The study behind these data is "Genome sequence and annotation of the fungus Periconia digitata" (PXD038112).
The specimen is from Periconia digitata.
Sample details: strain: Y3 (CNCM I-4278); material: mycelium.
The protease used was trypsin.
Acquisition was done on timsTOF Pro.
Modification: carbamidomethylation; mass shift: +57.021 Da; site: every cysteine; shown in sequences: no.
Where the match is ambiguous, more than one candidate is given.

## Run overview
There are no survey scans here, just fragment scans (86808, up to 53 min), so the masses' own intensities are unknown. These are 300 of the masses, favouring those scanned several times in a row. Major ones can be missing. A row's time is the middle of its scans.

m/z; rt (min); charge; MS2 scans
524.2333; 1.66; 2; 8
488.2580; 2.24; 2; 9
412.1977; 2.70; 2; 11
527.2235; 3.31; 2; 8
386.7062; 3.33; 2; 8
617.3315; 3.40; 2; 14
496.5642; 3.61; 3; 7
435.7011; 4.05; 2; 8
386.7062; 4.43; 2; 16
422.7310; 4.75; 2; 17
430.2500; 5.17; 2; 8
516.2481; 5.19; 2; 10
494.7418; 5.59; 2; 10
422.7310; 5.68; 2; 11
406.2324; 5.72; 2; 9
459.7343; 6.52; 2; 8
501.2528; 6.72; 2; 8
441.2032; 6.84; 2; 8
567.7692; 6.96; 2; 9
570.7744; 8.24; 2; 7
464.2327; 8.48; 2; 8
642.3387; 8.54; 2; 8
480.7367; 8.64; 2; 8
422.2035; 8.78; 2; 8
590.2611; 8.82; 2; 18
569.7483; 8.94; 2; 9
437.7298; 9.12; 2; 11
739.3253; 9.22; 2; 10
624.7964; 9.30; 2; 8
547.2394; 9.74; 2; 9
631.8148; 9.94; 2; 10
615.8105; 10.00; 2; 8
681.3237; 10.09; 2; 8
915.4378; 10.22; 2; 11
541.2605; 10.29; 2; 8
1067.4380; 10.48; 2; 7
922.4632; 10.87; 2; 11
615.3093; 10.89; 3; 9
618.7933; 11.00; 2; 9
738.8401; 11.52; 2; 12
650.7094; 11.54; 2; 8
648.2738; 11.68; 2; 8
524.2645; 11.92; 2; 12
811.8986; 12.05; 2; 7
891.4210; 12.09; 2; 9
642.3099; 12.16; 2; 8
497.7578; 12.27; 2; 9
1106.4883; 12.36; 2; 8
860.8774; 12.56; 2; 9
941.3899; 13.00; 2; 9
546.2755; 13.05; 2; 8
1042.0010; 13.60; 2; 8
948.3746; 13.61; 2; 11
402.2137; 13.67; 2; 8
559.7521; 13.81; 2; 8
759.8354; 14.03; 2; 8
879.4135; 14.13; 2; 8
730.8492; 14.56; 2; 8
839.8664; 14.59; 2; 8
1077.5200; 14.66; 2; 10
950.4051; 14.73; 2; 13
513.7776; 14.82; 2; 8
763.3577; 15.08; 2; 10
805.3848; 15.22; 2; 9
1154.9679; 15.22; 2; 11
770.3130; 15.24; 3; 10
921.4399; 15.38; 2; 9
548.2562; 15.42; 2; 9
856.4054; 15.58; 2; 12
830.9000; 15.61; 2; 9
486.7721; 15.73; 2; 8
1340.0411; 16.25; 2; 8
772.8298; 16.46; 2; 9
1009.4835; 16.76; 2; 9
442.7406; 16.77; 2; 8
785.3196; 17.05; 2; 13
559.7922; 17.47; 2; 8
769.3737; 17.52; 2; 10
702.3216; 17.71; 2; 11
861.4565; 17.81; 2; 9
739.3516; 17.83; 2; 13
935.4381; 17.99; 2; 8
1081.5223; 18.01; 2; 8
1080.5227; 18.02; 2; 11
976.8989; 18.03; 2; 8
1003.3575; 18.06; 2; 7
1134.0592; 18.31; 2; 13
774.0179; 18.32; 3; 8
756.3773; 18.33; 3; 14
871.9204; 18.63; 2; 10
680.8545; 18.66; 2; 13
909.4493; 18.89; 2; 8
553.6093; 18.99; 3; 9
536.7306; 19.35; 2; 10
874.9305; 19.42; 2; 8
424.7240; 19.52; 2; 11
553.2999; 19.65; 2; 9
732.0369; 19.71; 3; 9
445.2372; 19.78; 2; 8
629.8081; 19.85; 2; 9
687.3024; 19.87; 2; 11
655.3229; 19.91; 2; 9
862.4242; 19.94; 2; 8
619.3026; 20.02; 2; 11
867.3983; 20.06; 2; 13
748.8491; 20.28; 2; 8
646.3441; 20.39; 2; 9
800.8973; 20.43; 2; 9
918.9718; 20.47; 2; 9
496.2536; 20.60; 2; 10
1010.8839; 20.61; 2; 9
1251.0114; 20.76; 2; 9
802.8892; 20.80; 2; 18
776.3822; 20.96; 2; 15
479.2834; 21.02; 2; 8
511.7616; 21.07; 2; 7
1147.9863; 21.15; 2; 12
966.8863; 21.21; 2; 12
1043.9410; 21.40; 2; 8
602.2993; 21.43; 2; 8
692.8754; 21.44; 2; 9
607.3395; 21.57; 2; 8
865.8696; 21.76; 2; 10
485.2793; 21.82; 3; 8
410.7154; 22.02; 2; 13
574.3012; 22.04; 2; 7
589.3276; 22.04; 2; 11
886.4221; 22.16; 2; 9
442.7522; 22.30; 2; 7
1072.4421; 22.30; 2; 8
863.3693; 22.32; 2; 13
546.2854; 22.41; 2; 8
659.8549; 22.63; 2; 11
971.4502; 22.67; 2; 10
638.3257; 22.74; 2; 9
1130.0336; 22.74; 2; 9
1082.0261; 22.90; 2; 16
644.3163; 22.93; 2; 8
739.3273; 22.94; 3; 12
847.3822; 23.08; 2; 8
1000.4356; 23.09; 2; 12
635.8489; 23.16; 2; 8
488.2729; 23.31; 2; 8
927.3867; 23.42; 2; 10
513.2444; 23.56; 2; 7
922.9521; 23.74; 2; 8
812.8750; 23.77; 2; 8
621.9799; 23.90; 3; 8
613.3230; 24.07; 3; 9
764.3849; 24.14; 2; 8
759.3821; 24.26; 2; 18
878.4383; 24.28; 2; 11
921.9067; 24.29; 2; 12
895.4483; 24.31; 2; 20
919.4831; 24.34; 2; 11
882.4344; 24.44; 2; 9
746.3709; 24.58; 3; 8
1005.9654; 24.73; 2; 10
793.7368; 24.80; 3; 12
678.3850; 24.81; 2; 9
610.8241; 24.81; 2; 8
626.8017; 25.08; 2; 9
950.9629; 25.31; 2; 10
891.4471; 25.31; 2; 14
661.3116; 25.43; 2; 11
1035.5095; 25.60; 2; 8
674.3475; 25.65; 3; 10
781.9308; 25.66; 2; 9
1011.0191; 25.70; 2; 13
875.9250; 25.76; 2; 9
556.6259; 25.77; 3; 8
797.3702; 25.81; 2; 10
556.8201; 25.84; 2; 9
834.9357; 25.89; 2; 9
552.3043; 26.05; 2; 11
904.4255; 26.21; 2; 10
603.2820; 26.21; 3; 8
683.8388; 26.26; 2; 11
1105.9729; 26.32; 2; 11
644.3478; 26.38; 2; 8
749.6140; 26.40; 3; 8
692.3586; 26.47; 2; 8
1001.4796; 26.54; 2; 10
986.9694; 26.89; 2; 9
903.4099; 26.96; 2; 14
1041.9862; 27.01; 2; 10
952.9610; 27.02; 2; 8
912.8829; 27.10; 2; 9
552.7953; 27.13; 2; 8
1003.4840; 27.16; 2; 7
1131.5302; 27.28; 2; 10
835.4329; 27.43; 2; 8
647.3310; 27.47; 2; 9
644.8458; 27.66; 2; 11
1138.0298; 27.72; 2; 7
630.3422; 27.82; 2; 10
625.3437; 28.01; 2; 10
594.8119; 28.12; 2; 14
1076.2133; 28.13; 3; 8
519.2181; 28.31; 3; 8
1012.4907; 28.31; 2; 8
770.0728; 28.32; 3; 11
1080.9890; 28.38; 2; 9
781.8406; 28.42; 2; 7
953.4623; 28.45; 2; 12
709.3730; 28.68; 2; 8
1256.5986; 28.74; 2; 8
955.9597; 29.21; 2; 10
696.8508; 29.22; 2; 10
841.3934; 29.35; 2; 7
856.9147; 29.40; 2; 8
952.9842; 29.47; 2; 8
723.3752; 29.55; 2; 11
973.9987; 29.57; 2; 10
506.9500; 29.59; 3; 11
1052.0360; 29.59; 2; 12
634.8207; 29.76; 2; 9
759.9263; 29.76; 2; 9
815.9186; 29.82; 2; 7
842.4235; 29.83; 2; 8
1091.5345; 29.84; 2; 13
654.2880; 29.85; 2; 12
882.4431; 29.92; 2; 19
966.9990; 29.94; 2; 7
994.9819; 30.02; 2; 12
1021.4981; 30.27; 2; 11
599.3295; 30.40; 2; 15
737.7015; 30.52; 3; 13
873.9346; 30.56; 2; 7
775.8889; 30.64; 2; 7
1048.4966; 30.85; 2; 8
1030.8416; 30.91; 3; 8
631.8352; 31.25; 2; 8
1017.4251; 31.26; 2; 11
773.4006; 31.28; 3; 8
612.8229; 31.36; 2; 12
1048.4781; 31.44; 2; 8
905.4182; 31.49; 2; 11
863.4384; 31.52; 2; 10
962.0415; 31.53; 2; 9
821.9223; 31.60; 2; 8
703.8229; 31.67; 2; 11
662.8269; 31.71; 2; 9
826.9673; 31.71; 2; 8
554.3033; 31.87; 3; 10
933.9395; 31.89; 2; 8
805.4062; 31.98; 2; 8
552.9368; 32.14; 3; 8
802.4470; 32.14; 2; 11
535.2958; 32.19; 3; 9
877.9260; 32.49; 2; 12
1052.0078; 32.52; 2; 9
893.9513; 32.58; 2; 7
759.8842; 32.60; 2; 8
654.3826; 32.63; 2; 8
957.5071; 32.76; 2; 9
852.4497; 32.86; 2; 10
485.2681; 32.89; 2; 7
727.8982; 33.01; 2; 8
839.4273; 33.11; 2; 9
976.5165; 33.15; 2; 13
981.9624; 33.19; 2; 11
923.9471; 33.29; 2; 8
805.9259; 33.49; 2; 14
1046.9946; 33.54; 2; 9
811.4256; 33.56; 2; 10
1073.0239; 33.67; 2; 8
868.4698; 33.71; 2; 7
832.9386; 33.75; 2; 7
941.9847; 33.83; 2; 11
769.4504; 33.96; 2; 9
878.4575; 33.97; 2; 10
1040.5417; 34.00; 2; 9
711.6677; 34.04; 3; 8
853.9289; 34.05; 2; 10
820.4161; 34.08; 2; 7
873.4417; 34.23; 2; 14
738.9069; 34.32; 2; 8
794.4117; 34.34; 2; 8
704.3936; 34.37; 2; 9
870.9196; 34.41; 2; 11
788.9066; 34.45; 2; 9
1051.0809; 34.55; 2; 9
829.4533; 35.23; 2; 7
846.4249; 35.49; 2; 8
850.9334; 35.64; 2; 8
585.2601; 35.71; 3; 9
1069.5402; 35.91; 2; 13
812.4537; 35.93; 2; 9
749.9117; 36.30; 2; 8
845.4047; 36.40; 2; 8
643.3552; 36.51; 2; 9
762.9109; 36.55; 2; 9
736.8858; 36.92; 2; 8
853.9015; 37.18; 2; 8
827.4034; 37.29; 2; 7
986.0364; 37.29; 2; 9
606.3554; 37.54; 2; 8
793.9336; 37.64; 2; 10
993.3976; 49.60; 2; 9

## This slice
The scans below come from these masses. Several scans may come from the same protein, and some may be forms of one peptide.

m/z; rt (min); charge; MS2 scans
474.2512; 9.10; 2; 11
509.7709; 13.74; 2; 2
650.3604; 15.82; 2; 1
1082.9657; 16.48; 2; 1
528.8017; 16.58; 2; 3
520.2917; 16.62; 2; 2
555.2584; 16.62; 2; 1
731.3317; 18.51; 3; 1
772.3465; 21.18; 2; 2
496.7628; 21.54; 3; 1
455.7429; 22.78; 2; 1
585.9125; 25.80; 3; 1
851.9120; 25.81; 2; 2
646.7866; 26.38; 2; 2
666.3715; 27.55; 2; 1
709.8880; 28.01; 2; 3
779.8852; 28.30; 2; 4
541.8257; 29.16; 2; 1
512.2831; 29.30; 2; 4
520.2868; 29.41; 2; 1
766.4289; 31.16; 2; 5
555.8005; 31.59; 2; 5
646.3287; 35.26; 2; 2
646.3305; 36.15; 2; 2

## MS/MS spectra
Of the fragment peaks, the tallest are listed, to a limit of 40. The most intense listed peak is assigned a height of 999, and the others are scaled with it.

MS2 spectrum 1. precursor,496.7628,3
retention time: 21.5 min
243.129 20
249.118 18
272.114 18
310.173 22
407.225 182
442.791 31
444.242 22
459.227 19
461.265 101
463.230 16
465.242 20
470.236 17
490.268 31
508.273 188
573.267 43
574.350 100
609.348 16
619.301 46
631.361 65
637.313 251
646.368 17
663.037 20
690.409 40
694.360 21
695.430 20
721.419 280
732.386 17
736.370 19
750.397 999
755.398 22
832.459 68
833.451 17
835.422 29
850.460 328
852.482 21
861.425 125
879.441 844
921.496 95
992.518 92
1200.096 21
Ranking: unknown

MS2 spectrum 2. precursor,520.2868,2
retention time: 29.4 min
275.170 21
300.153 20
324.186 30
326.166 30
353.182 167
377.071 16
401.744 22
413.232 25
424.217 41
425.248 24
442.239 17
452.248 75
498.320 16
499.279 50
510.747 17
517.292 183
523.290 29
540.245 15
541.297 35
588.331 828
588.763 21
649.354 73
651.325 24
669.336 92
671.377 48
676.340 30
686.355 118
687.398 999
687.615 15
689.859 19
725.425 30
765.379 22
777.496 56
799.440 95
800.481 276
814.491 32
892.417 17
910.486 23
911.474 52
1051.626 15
Ranking:
1) (pyro)-QQIVAELQK - 0.99
What each peak is: y6 at 687.398, y5 at 588.331, y7 at 800.481, y4 at 517.292, b3 at 353.182, b4 at 452.248, y4-H2O at 499.279, b5 at 523.290, y2 at 275.170, int(VAE) at 300.153

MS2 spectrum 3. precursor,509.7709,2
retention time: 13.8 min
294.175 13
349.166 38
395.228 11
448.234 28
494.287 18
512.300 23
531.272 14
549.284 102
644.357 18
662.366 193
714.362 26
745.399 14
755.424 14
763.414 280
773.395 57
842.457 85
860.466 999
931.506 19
Ranking:
1) SAPTLTVSDK - 0.99
What each peak is: y8 at 860.466, y7 at 763.414, y6 at 662.366, y5 at 549.284, y8-H2O at 842.457, y3 at 349.166, y4 at 448.234, y9 at 931.506, y6-H2O at 644.357, y7-H2O at 745.399, y5-H2O at 531.272

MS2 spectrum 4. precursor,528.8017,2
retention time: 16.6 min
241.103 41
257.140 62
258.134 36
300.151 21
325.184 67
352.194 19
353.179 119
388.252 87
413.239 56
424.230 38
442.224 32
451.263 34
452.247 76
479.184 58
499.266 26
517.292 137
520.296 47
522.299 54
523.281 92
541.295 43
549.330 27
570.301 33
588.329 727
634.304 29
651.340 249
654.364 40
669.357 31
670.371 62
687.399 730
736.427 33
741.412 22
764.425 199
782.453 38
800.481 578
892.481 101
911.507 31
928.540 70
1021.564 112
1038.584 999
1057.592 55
Relative to scan 2, this peptide measures about 17.03 Da heavier. Recurring here: scan 2's y4, y5, y6 and y7.
Ranking:
1) QQIVAELQK - 0.99
What each peak is: y6 at 687.399, y5 at 588.329, y7 at 800.481, b6-H2O at 651.340, b7-H2O at 764.425, y4 at 517.292, b3-NH3 at 353.179, b8-H2O at 892.481, b5-NH3 at 523.281, y3 at 388.252, b4-NH3 at 452.247, y8 at 928.540, y6-NH3 at 670.371, int(IVAE) at 413.239, b5-H2O at 522.299, precursor-NH3 2+ at 520.296, b4-H2O at 451.263, int(AELQ) at 442.224, b6 at 669.357, y8-NH3 at 911.507, int(VAE) at 300.151, b3-H2O at 352.194

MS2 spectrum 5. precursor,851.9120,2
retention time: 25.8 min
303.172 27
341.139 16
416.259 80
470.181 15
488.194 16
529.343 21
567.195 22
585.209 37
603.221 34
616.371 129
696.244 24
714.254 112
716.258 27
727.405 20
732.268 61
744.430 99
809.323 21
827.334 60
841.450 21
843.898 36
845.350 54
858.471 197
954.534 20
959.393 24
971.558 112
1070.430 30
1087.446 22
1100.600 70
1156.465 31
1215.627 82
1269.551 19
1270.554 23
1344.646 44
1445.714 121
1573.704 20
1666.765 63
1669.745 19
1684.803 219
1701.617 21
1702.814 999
Ranking:
1) EQTEDELNQSILQR - 0.99
What each peak is: precursor at 1702.814, y7 at 858.471, y5 at 616.371, y12 at 1445.714, b6-H2O at 714.254, y8 at 971.558, y6 at 744.430, y10 at 1215.627, y3 at 416.259, y9 at 1100.600, b6 at 732.268, b7-H2O at 827.334, b7 at 845.350, b5-H2O at 585.209, b5 at 603.221, b10-H2O at 1156.465, b9-NH3 at 1070.430, y2 at 303.172, b8 at 959.393, b11-H2O isotope at 1270.554, b9 at 1087.446, y7-NH3 at 841.450, y4 at 529.343, y8-NH3 at 954.534, y6-NH3 at 727.405, b11-H2O at 1269.551, b3-H2O at 341.139, b4 at 488.194, b4-H2O at 470.181

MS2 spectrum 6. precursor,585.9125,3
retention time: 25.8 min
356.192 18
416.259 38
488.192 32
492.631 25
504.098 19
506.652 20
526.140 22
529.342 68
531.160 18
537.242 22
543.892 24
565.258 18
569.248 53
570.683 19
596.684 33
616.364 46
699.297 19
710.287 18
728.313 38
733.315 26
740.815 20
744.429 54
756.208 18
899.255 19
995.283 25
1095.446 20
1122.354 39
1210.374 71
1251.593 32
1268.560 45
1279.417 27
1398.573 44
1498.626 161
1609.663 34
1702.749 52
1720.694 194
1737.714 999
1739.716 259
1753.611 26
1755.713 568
Ranking:
1) EQTEDELNQSILQR, carrying an iron(III) ion in place of three protons (+52.911 Da) at an undetermined site - 0.40
What each peak is: y12 at 1498.626, b10-NH3 at 1210.374, y4 at 529.342, y6 at 744.429, y5 at 616.364, y10 at 1268.560, b9-H2O at 1122.354, y3 at 416.259, y13-NH3 at 1609.663, b4 at 488.192, b8-NH3 at 995.283, y12-H2O 2+ at 740.815, y11 2+ at 699.297

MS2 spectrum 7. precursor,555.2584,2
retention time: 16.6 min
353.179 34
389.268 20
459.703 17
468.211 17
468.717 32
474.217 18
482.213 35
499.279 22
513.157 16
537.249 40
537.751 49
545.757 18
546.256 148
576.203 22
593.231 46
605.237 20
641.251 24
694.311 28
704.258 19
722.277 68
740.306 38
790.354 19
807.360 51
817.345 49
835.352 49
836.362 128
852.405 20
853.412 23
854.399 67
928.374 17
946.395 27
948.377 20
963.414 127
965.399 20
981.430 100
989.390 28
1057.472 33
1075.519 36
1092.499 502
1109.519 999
Compared with scan 4, the neutral mass is about 52.91 Da heavier. Shifted by that mass: scan 4's b6 to 722.277, y5 to 641.251, y6 to 740.306, y7 to 853.412.
Ranking:
1) QQIVAELQK, carrying an iron(III) ion in place of three protons (+52.911 Da) at an undetermined site - 0.90
What each peak is: precursor at 1109.519, precursor-H2O 2+ at 546.256, y7-NH3 at 836.362, b8 at 963.414, b6 at 722.277, a7 at 807.360, b7-H2O at 817.345, b7 at 835.352, y6 at 740.306, b3-NH3 at 353.179, b8-NH3 at 946.395, y5 at 641.251, y7 at 853.412, b6-H2O at 704.258

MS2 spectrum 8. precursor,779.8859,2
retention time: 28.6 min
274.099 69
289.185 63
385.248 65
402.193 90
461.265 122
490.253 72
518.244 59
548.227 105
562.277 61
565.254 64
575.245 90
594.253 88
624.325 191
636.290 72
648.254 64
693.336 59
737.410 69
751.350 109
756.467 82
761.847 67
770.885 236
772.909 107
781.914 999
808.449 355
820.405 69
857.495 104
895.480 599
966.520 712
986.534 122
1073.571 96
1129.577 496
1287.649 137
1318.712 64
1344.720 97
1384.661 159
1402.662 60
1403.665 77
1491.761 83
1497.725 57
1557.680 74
Ranking:
1) GVDGTYASALYTAAAK - 0.99
What each peak is: y10 at 966.520, y9 at 895.480, y11 at 1129.577, y8 at 808.449, precursor-H2O 2+ at 770.885, y6 at 624.325, y14-H2O at 1384.661, y13 at 1287.649, y5 at 461.265, b6-H2O at 575.245, y14 isotope at 1403.665, y7 at 737.410, int(DGT) at 274.099, y3 at 289.185, y14 at 1402.662, y14-NH3 2+ at 693.336

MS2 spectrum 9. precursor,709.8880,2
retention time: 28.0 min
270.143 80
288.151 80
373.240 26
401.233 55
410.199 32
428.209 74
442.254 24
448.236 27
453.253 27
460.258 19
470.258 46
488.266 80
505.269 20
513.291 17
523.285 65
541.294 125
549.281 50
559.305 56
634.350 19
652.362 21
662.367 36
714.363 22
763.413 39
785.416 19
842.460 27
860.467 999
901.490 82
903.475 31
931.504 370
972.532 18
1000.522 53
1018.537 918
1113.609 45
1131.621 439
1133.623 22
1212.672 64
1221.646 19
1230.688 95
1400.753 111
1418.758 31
Compared with scan 3, this peptide measures about 400.23 Da heavier. Recurring here: that scan's y4, y5, y6, y7, y8 and y9.
Ranking:
1) STVLSAPTLTVSDK - 0.99
What each peak is: y8 at 860.467, y10 at 1018.537, y11 at 1131.621, y9 at 931.504, b6-H2O at 541.294, y12 at 1230.688, b3-H2O at 270.143, b5 at 488.266, b3 at 288.151, y12-H2O at 1212.672, b6 at 559.305, b4 at 401.233, y10-H2O at 1000.522, y5 at 549.281, b5-H2O at 470.258, y11-H2O at 1113.609, y7 at 763.413, y6 at 662.367, precursor at 1418.758, y4 at 448.236, y8-H2O at 842.460, a4 at 373.240

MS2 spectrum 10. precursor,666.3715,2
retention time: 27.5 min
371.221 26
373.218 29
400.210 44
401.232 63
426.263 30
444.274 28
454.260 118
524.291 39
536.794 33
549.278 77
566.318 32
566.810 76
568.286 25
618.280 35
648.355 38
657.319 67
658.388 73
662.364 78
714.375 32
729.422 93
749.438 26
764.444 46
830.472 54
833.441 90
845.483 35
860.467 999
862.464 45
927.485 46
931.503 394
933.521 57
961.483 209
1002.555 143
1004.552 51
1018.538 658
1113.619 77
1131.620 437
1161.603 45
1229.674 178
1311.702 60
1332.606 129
Compared with scan 9, the neutral mass is about 87.03 Da lighter. Recurring here: scan 9's y5, y6, y8, y9, y10 and y11. Shifted by that mass: that scan's b5 to 401.232 (b4 here).
Ranking:
1) TVLSAPTLTVSDK - 0.99
What each peak is: y8 at 860.467, y10 at 1018.538, y11 at 1131.620, y9 at 931.503, b5-H2O at 454.260, y6 at 662.364, y11-H2O at 1113.619, y5 at 549.278, b4 at 401.232, y11 2+ at 566.318

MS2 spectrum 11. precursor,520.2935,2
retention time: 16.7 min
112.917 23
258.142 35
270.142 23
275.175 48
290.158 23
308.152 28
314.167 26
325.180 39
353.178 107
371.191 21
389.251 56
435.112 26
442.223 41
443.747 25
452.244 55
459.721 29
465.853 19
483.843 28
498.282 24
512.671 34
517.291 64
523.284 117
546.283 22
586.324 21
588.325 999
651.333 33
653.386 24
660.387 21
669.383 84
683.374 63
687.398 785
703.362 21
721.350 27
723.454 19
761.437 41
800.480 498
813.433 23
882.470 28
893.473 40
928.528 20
Same precursor as scan 2, but 13 min earlier. Shared peaks include that scan's b3, b4, b5, y2, y4, y5, y6 and y7.
Ranking:
1) (pyro)-QQIVAELQK - 0.99
What each peak is: y5 at 588.325, y6 at 687.398, y7 at 800.480, b5 at 523.284, b3 at 353.178, y6-H2O at 669.383, y4 at 517.291, b4 at 452.244, y2 at 275.175, int(AELQ) at 442.223, b8 at 893.473, a3 at 325.180, y2-NH3 at 258.142, int(AEL) at 314.167, int(ELQ) at 371.191, y8 at 928.528

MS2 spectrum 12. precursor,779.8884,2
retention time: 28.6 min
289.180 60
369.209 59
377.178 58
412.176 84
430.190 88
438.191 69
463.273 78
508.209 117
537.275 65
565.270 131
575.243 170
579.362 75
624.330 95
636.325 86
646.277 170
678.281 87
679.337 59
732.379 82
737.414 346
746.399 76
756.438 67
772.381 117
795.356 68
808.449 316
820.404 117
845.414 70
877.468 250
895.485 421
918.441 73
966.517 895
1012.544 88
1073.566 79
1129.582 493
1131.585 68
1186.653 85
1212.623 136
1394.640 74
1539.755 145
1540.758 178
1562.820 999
Same precursor as scan 8 and at about the same time. Shared peaks include that scan's y6, y7, y8, y9, y10 and y11.
Ranking:
1) GVDGTYASALYTAAAK - 0.90
What each peak is: y10 at 966.517, y11 at 1129.582, y9 at 895.485, y7 at 737.414, y8 at 808.449, y9-H2O at 877.468, b6-H2O at 575.243, b7-H2O at 646.277, y12-H2O at 1212.623, y6 at 624.330, b5 at 430.190, b5-H2O at 412.176, b15-H2O at 1394.640

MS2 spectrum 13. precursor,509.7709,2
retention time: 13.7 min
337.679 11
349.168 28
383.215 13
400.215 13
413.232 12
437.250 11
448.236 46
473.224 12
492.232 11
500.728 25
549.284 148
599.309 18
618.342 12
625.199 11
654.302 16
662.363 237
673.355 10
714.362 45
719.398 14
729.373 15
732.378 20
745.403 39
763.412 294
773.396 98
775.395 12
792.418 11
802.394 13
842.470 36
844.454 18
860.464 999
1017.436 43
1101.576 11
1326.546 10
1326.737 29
The same precursor as scan 3 and at about the same time. Shared peaks include scan 3's y3, y4, y5, y6, y7 and y8.
Ranking:
1) SAPTLTVSDK - 0.99
What each peak is: y8 at 860.464, y7 at 763.412, y6 at 662.363, y5 at 549.284, y4 at 448.236, y7-H2O at 745.403, y3 at 349.168, int(PTLT) at 413.232

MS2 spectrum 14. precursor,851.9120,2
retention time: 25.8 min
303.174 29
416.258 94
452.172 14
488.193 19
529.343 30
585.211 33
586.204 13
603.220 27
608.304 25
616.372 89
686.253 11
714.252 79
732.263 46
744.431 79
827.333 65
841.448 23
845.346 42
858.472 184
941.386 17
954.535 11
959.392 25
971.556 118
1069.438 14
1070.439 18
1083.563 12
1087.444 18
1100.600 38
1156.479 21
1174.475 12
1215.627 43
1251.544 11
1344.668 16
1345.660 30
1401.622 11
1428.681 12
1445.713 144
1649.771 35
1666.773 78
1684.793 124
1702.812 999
Same precursor as scan 5 and at about the same time. Recurring here: that scan's y4, y5, y6, y7, y8, y9, y10 and y12.
Ranking:
1) EQTEDELNQSILQR - 0.99
What each peak is: precursor at 1702.812, y7 at 858.472, y12 at 1445.713, y8 at 971.556, y3 at 416.258, y5 at 616.372, b6-H2O at 714.252, y6 at 744.431, b7-H2O at 827.333, b6 at 732.263, y10 at 1215.627, b7 at 845.346, y9 at 1100.600, b5-H2O at 585.211, y4 at 529.343, y2 at 303.174, b5 at 603.220, b8 at 959.392, y7-NH3 at 841.448, b10-H2O at 1156.479, b4 at 488.193, b9 at 1087.444, b9-H2O isotope at 1070.439, b8-H2O at 941.386, y11 at 1344.668, b9-H2O at 1069.438, b10 at 1174.475, y9-NH3 at 1083.563, y12-NH3 at 1428.681, y8-NH3 at 954.535

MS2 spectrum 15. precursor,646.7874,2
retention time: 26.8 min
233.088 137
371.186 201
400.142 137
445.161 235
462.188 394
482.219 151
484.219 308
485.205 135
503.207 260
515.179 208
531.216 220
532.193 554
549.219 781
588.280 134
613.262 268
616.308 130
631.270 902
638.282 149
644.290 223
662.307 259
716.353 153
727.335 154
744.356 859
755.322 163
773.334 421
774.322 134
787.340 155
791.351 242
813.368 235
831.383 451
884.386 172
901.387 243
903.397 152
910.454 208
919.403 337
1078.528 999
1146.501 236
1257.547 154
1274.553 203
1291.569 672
Ranking:
1) EMLQELSSGNGQ - 0.99
What each peak is: b5 at 631.270, b6 at 744.356, y6 at 549.219, y6-NH3 at 532.193, b7 at 831.383, y8-H2O at 773.334, y5 at 462.188, y9 at 919.403, b4-H2O at 484.219, b5-H2O at 613.262, y7 at 662.307, b8-NH3 at 901.387, y8 at 791.351, b11 at 1146.501, b7-H2O at 813.368, y5-NH3 at 445.161, y7-H2O at 644.290, y6-H2O at 531.216, b6-NH3 at 727.335, precursor-NH3 2+ at 638.282, b4-NH3 at 485.205, y8-NH3 at 774.322

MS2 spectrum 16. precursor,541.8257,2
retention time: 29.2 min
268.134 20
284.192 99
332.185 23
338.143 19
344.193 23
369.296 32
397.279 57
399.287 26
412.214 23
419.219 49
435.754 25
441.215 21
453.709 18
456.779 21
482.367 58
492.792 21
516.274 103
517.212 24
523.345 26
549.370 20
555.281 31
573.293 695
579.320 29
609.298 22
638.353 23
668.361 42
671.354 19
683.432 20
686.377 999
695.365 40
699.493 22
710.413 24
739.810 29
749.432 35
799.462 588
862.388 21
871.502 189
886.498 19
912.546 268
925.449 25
Ranking:
1) GILLIGPSGAGK - 0.99
What each peak is: y8 at 686.377, y7 at 573.293, y9 at 799.462, y10 at 912.546, y6 at 516.274, b3 at 284.192, b4 at 397.279, y5 at 419.219, y8-H2O at 668.361, y7-H2O at 555.281, y4 at 332.185, y10 2+ at 456.779, b6-H2O at 549.370

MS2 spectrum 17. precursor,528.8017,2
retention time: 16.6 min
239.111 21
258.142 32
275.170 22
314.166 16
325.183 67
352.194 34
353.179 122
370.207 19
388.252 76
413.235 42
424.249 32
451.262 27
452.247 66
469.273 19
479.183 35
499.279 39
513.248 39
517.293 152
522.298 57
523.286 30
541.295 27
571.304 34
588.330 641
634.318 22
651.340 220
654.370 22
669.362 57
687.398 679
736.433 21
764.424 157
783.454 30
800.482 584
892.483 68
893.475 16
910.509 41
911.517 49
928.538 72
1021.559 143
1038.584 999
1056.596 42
The same precursor as scan 4 and at about the same time. Shared peaks include scan 4's y3, y4, y5, y6, y7 and y8.
Ranking:
1) QQIVAELQK - 0.99
What each peak is: y6 at 687.398, y5 at 588.330, y7 at 800.482, b6-H2O at 651.340, b7-H2O at 764.424, y4 at 517.293, b3-NH3 at 353.179, y3 at 388.252, y8 at 928.538, b8-H2O at 892.483, b4-NH3 at 452.247, b5-H2O at 522.298, y8-NH3 at 911.517, int(IVAE) at 413.235, precursor at 1056.596, y4-H2O at 499.279, b3-H2O at 352.194, y5-NH3 at 571.304, y2-NH3 at 258.142, y7-NH3 at 783.454, b5-NH3 at 523.286, b4-H2O at 451.262, y2 at 275.170, b2-H2O at 239.111, b3 at 370.207, b4 at 469.273, int(AEL) at 314.166

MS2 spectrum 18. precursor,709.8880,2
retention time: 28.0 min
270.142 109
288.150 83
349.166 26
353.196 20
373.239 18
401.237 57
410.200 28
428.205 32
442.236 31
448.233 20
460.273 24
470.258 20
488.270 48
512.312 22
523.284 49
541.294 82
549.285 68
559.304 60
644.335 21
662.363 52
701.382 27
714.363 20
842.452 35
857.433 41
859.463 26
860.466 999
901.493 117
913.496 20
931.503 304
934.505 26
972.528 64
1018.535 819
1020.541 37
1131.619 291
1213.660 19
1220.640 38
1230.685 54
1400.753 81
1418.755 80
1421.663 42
The same precursor as scan 9 and at about the same time. Shared peaks include that scan's y4, y5, y6, y8, y9, y10, y11 and y12.
Ranking:
1) STVLSAPTLTVSDK - 0.99
What each peak is: y8 at 860.466, y10 at 1018.535, y9 at 931.503, y11 at 1131.619, b3-H2O at 270.142, b3 at 288.150, b6-H2O at 541.294, precursor at 1418.755, y5 at 549.285, b6 at 559.304, b4 at 401.237, y12 at 1230.685, y6 at 662.363, b5 at 488.270, y8-H2O at 842.452, y3 at 349.166, a5 at 460.273, y4 at 448.233, y9-H2O at 913.496, b5-H2O at 470.258, y12-NH3 at 1213.660, a4 at 373.239

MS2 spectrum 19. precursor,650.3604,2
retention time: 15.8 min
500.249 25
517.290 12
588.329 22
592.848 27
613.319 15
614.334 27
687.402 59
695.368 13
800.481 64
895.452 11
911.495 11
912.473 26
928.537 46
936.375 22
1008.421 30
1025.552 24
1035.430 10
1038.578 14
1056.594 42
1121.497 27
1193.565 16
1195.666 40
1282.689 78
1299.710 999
Relative to scan 4, the neutral mass is about 243.12 Da heavier. The peaks in common include that scan's y4, y5, y6, y7 and y8. Shifted by that mass: scan 4's b6 to 912.473 (b8 here).
Ranking:
1) DKQQIVAELQK - 0.99
What each peak is: precursor at 1299.710, y7 at 800.481, y6 at 687.402, y8 at 928.537, y9 at 1056.594, y10 2+ at 592.848, b8 at 912.473, b9 at 1025.552, y5 at 588.329, b5 at 613.319, y9-H2O at 1038.578, b6-NH3 at 695.368, y4 at 517.290, b8-NH3 at 895.452

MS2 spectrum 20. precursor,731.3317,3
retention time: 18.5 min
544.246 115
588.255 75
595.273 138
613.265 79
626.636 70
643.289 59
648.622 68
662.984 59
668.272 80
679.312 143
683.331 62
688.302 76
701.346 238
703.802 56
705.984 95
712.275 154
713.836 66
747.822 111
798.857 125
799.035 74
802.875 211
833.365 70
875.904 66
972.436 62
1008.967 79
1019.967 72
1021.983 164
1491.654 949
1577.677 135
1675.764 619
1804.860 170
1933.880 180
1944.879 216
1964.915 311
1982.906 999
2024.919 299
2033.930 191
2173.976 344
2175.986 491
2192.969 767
Ranking:
1) SATEQALPQGQDHSHQVEVM - 0.90
What each peak is: y13 at 1491.654, y15 at 1675.764, b19-H2O at 2024.919, b7 at 701.346, y14 2+ at 802.875, y18 at 2033.930, b19 2+ at 1021.983, y18-NH3 2+ at 1008.967, b6 at 588.255, b18 2+ at 972.436, b7-H2O at 683.331

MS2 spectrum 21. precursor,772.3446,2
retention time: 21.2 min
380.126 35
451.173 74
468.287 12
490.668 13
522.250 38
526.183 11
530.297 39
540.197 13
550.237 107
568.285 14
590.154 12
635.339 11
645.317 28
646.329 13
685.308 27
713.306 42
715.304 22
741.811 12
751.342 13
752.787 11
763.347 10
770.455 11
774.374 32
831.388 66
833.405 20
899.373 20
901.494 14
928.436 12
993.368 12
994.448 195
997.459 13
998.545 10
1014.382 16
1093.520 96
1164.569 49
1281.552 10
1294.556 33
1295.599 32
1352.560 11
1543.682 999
Ranking: unidentified

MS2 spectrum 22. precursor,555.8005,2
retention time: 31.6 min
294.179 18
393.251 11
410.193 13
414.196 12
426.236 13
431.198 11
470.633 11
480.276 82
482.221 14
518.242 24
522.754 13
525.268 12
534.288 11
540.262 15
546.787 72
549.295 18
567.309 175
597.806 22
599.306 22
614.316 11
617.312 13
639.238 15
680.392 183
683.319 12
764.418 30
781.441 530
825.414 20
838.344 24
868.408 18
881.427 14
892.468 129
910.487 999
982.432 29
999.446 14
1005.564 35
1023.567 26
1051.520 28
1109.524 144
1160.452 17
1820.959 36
Ranking:
1) SLETLSSVFK - 0.99
What each peak is: y8 at 910.487, y7 at 781.441, y6 at 680.392, y5 at 567.309, y8-H2O at 892.468, y4 at 480.276, y9-H2O at 1005.564, y7-NH3 at 764.418, y9 at 1023.567, y2 at 294.179, y5-H2O at 549.295, y3 at 393.251

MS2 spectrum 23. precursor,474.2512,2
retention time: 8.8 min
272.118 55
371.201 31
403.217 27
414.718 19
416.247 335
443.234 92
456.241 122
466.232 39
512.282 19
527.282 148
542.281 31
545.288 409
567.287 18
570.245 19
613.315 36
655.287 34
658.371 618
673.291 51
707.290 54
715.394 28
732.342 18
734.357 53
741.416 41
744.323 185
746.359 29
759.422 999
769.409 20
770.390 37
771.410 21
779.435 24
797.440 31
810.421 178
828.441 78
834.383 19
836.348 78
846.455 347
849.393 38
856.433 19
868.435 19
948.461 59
Ranking:
1) TSTLEPTAK - 0.99
What each peak is: y7 at 759.422, y6 at 658.371, y5 at 545.288, y8 at 846.455, y4 at 416.247, y5-H2O at 527.282, y8-H2O at 828.441, b3-H2O at 272.118, y7-H2O at 741.416, b4 at 403.217, y8-H2O 2+ at 414.718

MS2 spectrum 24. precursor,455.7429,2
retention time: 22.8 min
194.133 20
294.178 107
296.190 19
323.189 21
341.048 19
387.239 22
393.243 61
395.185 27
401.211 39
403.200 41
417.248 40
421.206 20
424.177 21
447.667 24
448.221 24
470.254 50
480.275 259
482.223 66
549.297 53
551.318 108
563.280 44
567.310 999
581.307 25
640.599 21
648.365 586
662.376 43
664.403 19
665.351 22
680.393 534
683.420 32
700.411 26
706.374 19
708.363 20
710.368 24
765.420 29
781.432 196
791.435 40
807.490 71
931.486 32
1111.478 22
Against scan 22, the neutral mass is about 200.12 Da lighter. Recurring here: that scan's y2, y3, y4, y5, y6 and y7.
Ranking:
1) ETLSSVFK - 0.99
What each peak is: y5 at 567.310, y6 at 680.393, y4 at 480.275, y7 at 781.432, y2 at 294.178, y3 at 393.243, y5-H2O at 549.297, y6-H2O at 662.376, int(SSVF) at 421.206

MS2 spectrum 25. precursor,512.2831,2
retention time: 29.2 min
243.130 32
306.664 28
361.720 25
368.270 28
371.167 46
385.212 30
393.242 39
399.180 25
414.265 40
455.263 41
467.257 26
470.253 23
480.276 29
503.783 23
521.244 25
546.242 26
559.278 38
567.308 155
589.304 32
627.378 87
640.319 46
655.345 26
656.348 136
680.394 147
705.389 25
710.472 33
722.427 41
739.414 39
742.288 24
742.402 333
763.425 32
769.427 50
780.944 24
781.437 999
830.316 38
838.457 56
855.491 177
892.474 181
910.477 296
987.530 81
Relative to scan 22, the neutral mass is about 87.03 Da lighter. Recurring here: scan 22's y3, y4, y5, y6, y7 and y8.
Ranking:
1) LETLSSVFK - 0.99
What each peak is: y7 at 781.437, y8 at 910.477, y8-H2O at 892.474, y5 at 567.308, y6 at 680.394, y3 at 393.242, b2 at 243.130, y7-H2O at 763.425, y4 at 480.276

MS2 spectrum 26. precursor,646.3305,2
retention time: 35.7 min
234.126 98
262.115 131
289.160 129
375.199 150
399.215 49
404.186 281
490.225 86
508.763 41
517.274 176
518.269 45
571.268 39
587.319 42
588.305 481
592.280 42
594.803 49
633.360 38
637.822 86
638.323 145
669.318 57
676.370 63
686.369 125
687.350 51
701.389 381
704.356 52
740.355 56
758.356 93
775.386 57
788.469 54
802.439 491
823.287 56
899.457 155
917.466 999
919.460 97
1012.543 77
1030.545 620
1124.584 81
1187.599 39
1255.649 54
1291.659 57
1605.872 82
Ranking:
1) NFLDTLALN(deam)NR - 0.95
What each peak is: y8 at 917.466, y9 at 1030.545, y7 at 802.439, y5 at 588.305, y6 at 701.389, y3 at 404.186, y4 at 517.274, y8-H2O at 899.457, b3 at 375.199, b2 at 262.115, y2 at 289.160, a2 at 234.126, b7-NH3 at 758.356, b4 at 490.225, precursor-NH3 2+ at 637.822, y9-H2O at 1012.543, precursor at 1291.659, b7 at 775.386, b6 at 704.356

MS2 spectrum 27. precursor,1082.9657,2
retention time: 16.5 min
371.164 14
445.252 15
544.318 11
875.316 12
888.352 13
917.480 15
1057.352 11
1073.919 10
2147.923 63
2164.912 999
Ranking:
1) NQQQMEENMDTGSGAVQAAR - 0.90
What each peak is: y4 at 445.252, y10 at 917.480, b3 at 371.164, b7 at 888.352, y5 at 544.318

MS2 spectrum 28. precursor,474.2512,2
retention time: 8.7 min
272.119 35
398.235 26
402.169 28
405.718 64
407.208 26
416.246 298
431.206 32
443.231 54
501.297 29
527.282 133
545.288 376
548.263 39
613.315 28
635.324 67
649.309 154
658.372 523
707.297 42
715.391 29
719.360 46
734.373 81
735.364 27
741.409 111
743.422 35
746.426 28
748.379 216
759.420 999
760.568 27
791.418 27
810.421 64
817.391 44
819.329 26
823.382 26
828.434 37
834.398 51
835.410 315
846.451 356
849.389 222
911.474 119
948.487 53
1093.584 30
Same precursor as scan 23 and at about the same time. The peaks in common include that scan's y4, y5, y6, y7 and y8.
Ranking:
1) TSTLEPTAK - 0.99
What each peak is: y7 at 759.420, y6 at 658.372, y5 at 545.288, y8 at 846.451, y4 at 416.246, y5-H2O at 527.282, y7-H2O at 741.409, y8-H2O at 828.434, b3-H2O at 272.119, y4-H2O at 398.235

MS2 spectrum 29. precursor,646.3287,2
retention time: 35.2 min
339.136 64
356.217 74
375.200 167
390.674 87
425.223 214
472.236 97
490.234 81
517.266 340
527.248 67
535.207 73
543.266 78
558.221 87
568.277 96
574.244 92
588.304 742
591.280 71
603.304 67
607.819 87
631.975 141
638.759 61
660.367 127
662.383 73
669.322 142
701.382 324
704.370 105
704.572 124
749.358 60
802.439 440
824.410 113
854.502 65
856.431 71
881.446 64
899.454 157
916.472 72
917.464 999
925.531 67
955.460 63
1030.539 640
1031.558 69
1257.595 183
Same precursor as scan 26 and at about the same time. A modification may sit on another residue here, which would move the fragments between the two sites. Shared peaks include that scan's b4, b6, y4, y5, y6, y7, y8 and y9.
Ranking:
1) NFLDTLALNN(deam)R - 0.70
2) NFLDTLALN(deam)NR - 0.25
The fragments leave the site open.
What each peak is (first sequence): y8 at 917.464, y5 at 588.304, y9 at 1030.539, y7 at 802.439, y4 at 517.266, y6 at 701.382, b3 at 375.200, y8-H2O at 899.454, b6 at 704.370, b5-NH3 at 574.244, b4 at 490.234, b5 at 591.280

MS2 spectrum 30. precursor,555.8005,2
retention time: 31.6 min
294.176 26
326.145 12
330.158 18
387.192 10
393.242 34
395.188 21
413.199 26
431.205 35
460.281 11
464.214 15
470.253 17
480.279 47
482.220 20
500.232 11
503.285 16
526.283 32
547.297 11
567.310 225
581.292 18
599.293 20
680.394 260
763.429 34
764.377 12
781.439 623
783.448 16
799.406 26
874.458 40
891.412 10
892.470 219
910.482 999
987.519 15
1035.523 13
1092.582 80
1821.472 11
Same precursor as scan 22 and at about the same time. Recurring here: that scan's y2, y4, y5, y6, y7 and y8.
Ranking:
1) SLETLSSVFK - 0.99
What each peak is: y8 at 910.482, y7 at 781.439, y6 at 680.394, y5 at 567.310, y8-H2O at 892.470, y4 at 480.279, y7-H2O at 763.429, b5-H2O at 526.283, y2 at 294.176, b4-H2O at 413.199, y9-H2O 2+ at 503.285

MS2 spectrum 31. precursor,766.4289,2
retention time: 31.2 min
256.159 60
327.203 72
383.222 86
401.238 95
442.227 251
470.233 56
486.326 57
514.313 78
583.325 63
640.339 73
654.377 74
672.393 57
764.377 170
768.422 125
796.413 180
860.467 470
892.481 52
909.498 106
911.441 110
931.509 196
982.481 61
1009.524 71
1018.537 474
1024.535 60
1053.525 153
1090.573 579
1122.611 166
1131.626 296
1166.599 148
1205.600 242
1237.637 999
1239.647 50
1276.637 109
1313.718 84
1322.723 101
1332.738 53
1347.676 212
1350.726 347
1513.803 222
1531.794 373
Compared with scan 9, the neutral mass is about 113.08 Da heavier. Shared peaks include that scan's y8, y9, y10 and y11. Shifted by that mass: that scan's b3 to 401.238 (b4 here), b6 to 672.393 (b7 here).
Ranking:
1) LSTVLSAPTLTVSDK - 0.90
What each peak is: y10 at 1018.537, y8 at 860.467, y11 at 1131.626, y9 at 931.509, b4 at 401.238, b4-H2O at 383.222, y13-H2O at 1313.718, b7-H2O at 654.377, b7 at 672.393

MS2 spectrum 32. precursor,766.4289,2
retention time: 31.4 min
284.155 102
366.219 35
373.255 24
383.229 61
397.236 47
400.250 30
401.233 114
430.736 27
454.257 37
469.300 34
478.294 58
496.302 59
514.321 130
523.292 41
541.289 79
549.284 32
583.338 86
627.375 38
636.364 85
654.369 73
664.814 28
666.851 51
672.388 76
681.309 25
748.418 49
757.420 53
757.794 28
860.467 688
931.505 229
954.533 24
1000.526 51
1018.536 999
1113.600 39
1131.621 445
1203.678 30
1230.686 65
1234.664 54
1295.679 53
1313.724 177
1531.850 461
Same precursor as scan 31 and at about the same time. The peaks in common include scan 31's b4, b7, y8, y9, y10 and y11.
Ranking:
1) LSTVLSAPTLTVSDK - 0.90
What each peak is: y10 at 1018.536, y8 at 860.467, precursor at 1531.850, y11 at 1131.621, y9 at 931.505, y13-H2O at 1313.724, b5 at 514.321, b4 at 401.233, b3-H2O at 284.155, b6-H2O at 583.338, b7 at 672.388, y12 at 1230.686, b4-H2O at 383.229, precursor-H2O 2+ at 757.420, y10-H2O at 1000.526, y11-H2O at 1113.600, y5 at 549.284, y8 2+ at 430.736

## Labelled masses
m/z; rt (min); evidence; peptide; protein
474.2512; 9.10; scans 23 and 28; TSTLEPTAK; ATP synthase subunit 5, mitochondrial (A0A9W4XPI7)
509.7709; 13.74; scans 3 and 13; SAPTLTVSDK; ATP synthase subunit 5, mitochondrial (A0A9W4XPI7)
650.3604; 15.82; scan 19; DKQQIVAELQK; ATP synthase subunit 5, mitochondrial (A0A9W4XPI7)
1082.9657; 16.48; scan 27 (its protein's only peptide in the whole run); NQQQMEENMDTGSGAVQAAR; Uncharacterized protein (A0A9W4XZ97) (rests on one peptide)
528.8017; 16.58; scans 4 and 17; QQIVAELQK; ATP synthase subunit 5, mitochondrial (A0A9W4XPI7)
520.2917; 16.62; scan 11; (pyro)-QQIVAELQK; ATP synthase subunit 5, mitochondrial (A0A9W4XPI7)
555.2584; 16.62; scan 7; QQIVAELQK with an iron(III) ion in place of three protons (+52.911 Da); the site is not settled; ATP synthase subunit 5, mitochondrial (A0A9W4XPI7)
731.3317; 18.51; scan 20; SATEQALPQGQDHSHQVEVM; Uncharacterized protein (A0A9W4UIX4)
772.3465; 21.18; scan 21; unlabelled; -
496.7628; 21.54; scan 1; unlabelled; -
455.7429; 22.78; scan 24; ETLSSVFK; ATP synthase subunit 5, mitochondrial (A0A9W4XPI7)
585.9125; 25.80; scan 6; EQTEDELNQSILQR with an iron(III) ion in place of three protons (+52.911 Da) (unlocalised) (only a guess); Uncharacterized protein (A0A9W4UIX4), if the peptide is right
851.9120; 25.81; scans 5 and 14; EQTEDELNQSILQR; Uncharacterized protein (A0A9W4UIX4)
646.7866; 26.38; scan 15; EMLQELSSGNGQ; Uncharacterized protein (A0A9W4UIX4)
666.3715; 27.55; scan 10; TVLSAPTLTVSDK; ATP synthase subunit 5, mitochondrial (A0A9W4XPI7)
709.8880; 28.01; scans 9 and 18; STVLSAPTLTVSDK; ATP synthase subunit 5, mitochondrial (A0A9W4XPI7)
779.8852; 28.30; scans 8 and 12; GVDGTYASALYTAAAK; ATP synthase subunit 5, mitochondrial (A0A9W4XPI7)
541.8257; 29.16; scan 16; GILLIGPSGAGK; Signal recognition particle receptor subunit beta (A0A9W4XMI9)
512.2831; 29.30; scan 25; LETLSSVFK; ATP synthase subunit 5, mitochondrial (A0A9W4XPI7)
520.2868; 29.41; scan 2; (pyro)-QQIVAELQK; ATP synthase subunit 5, mitochondrial (A0A9W4XPI7)
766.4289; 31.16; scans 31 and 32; LSTVLSAPTLTVSDK; ATP synthase subunit 5, mitochondrial (A0A9W4XPI7)
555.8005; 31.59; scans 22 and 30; SLETLSSVFK; ATP synthase subunit 5, mitochondrial (A0A9W4XPI7)
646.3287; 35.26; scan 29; NFLDTLALNN(deam)R (site uncertain); ATP synthase subunit 5, mitochondrial (A0A9W4XPI7)
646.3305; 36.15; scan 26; NFLDTLALN(deam)NR; ATP synthase subunit 5, mitochondrial (A0A9W4XPI7)

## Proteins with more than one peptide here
- Scans 2, 3, 4, 7, 8, 9, 10, 11, 12, 13, 17, 18, 19, 22, 23, 24, 25, 26, 28, 29, 30, 31 and 32: 12 peptides of ATP synthase subunit 5, mitochondrial (PDIGIT_LOCUS12720, A0A9W4XPI7). These scans cover residues 49-83, 88-111 and 124-134 of its 232 residues.
- Scans 5, 14, 15 and 20: 3 peptides of Uncharacterized protein (PDIGIT_LOCUS8205, A0A9W4UIX4). These scans cover residues 93-112, 120-133 and 158-169 of its 169 residues. Scan 6 may belong here too.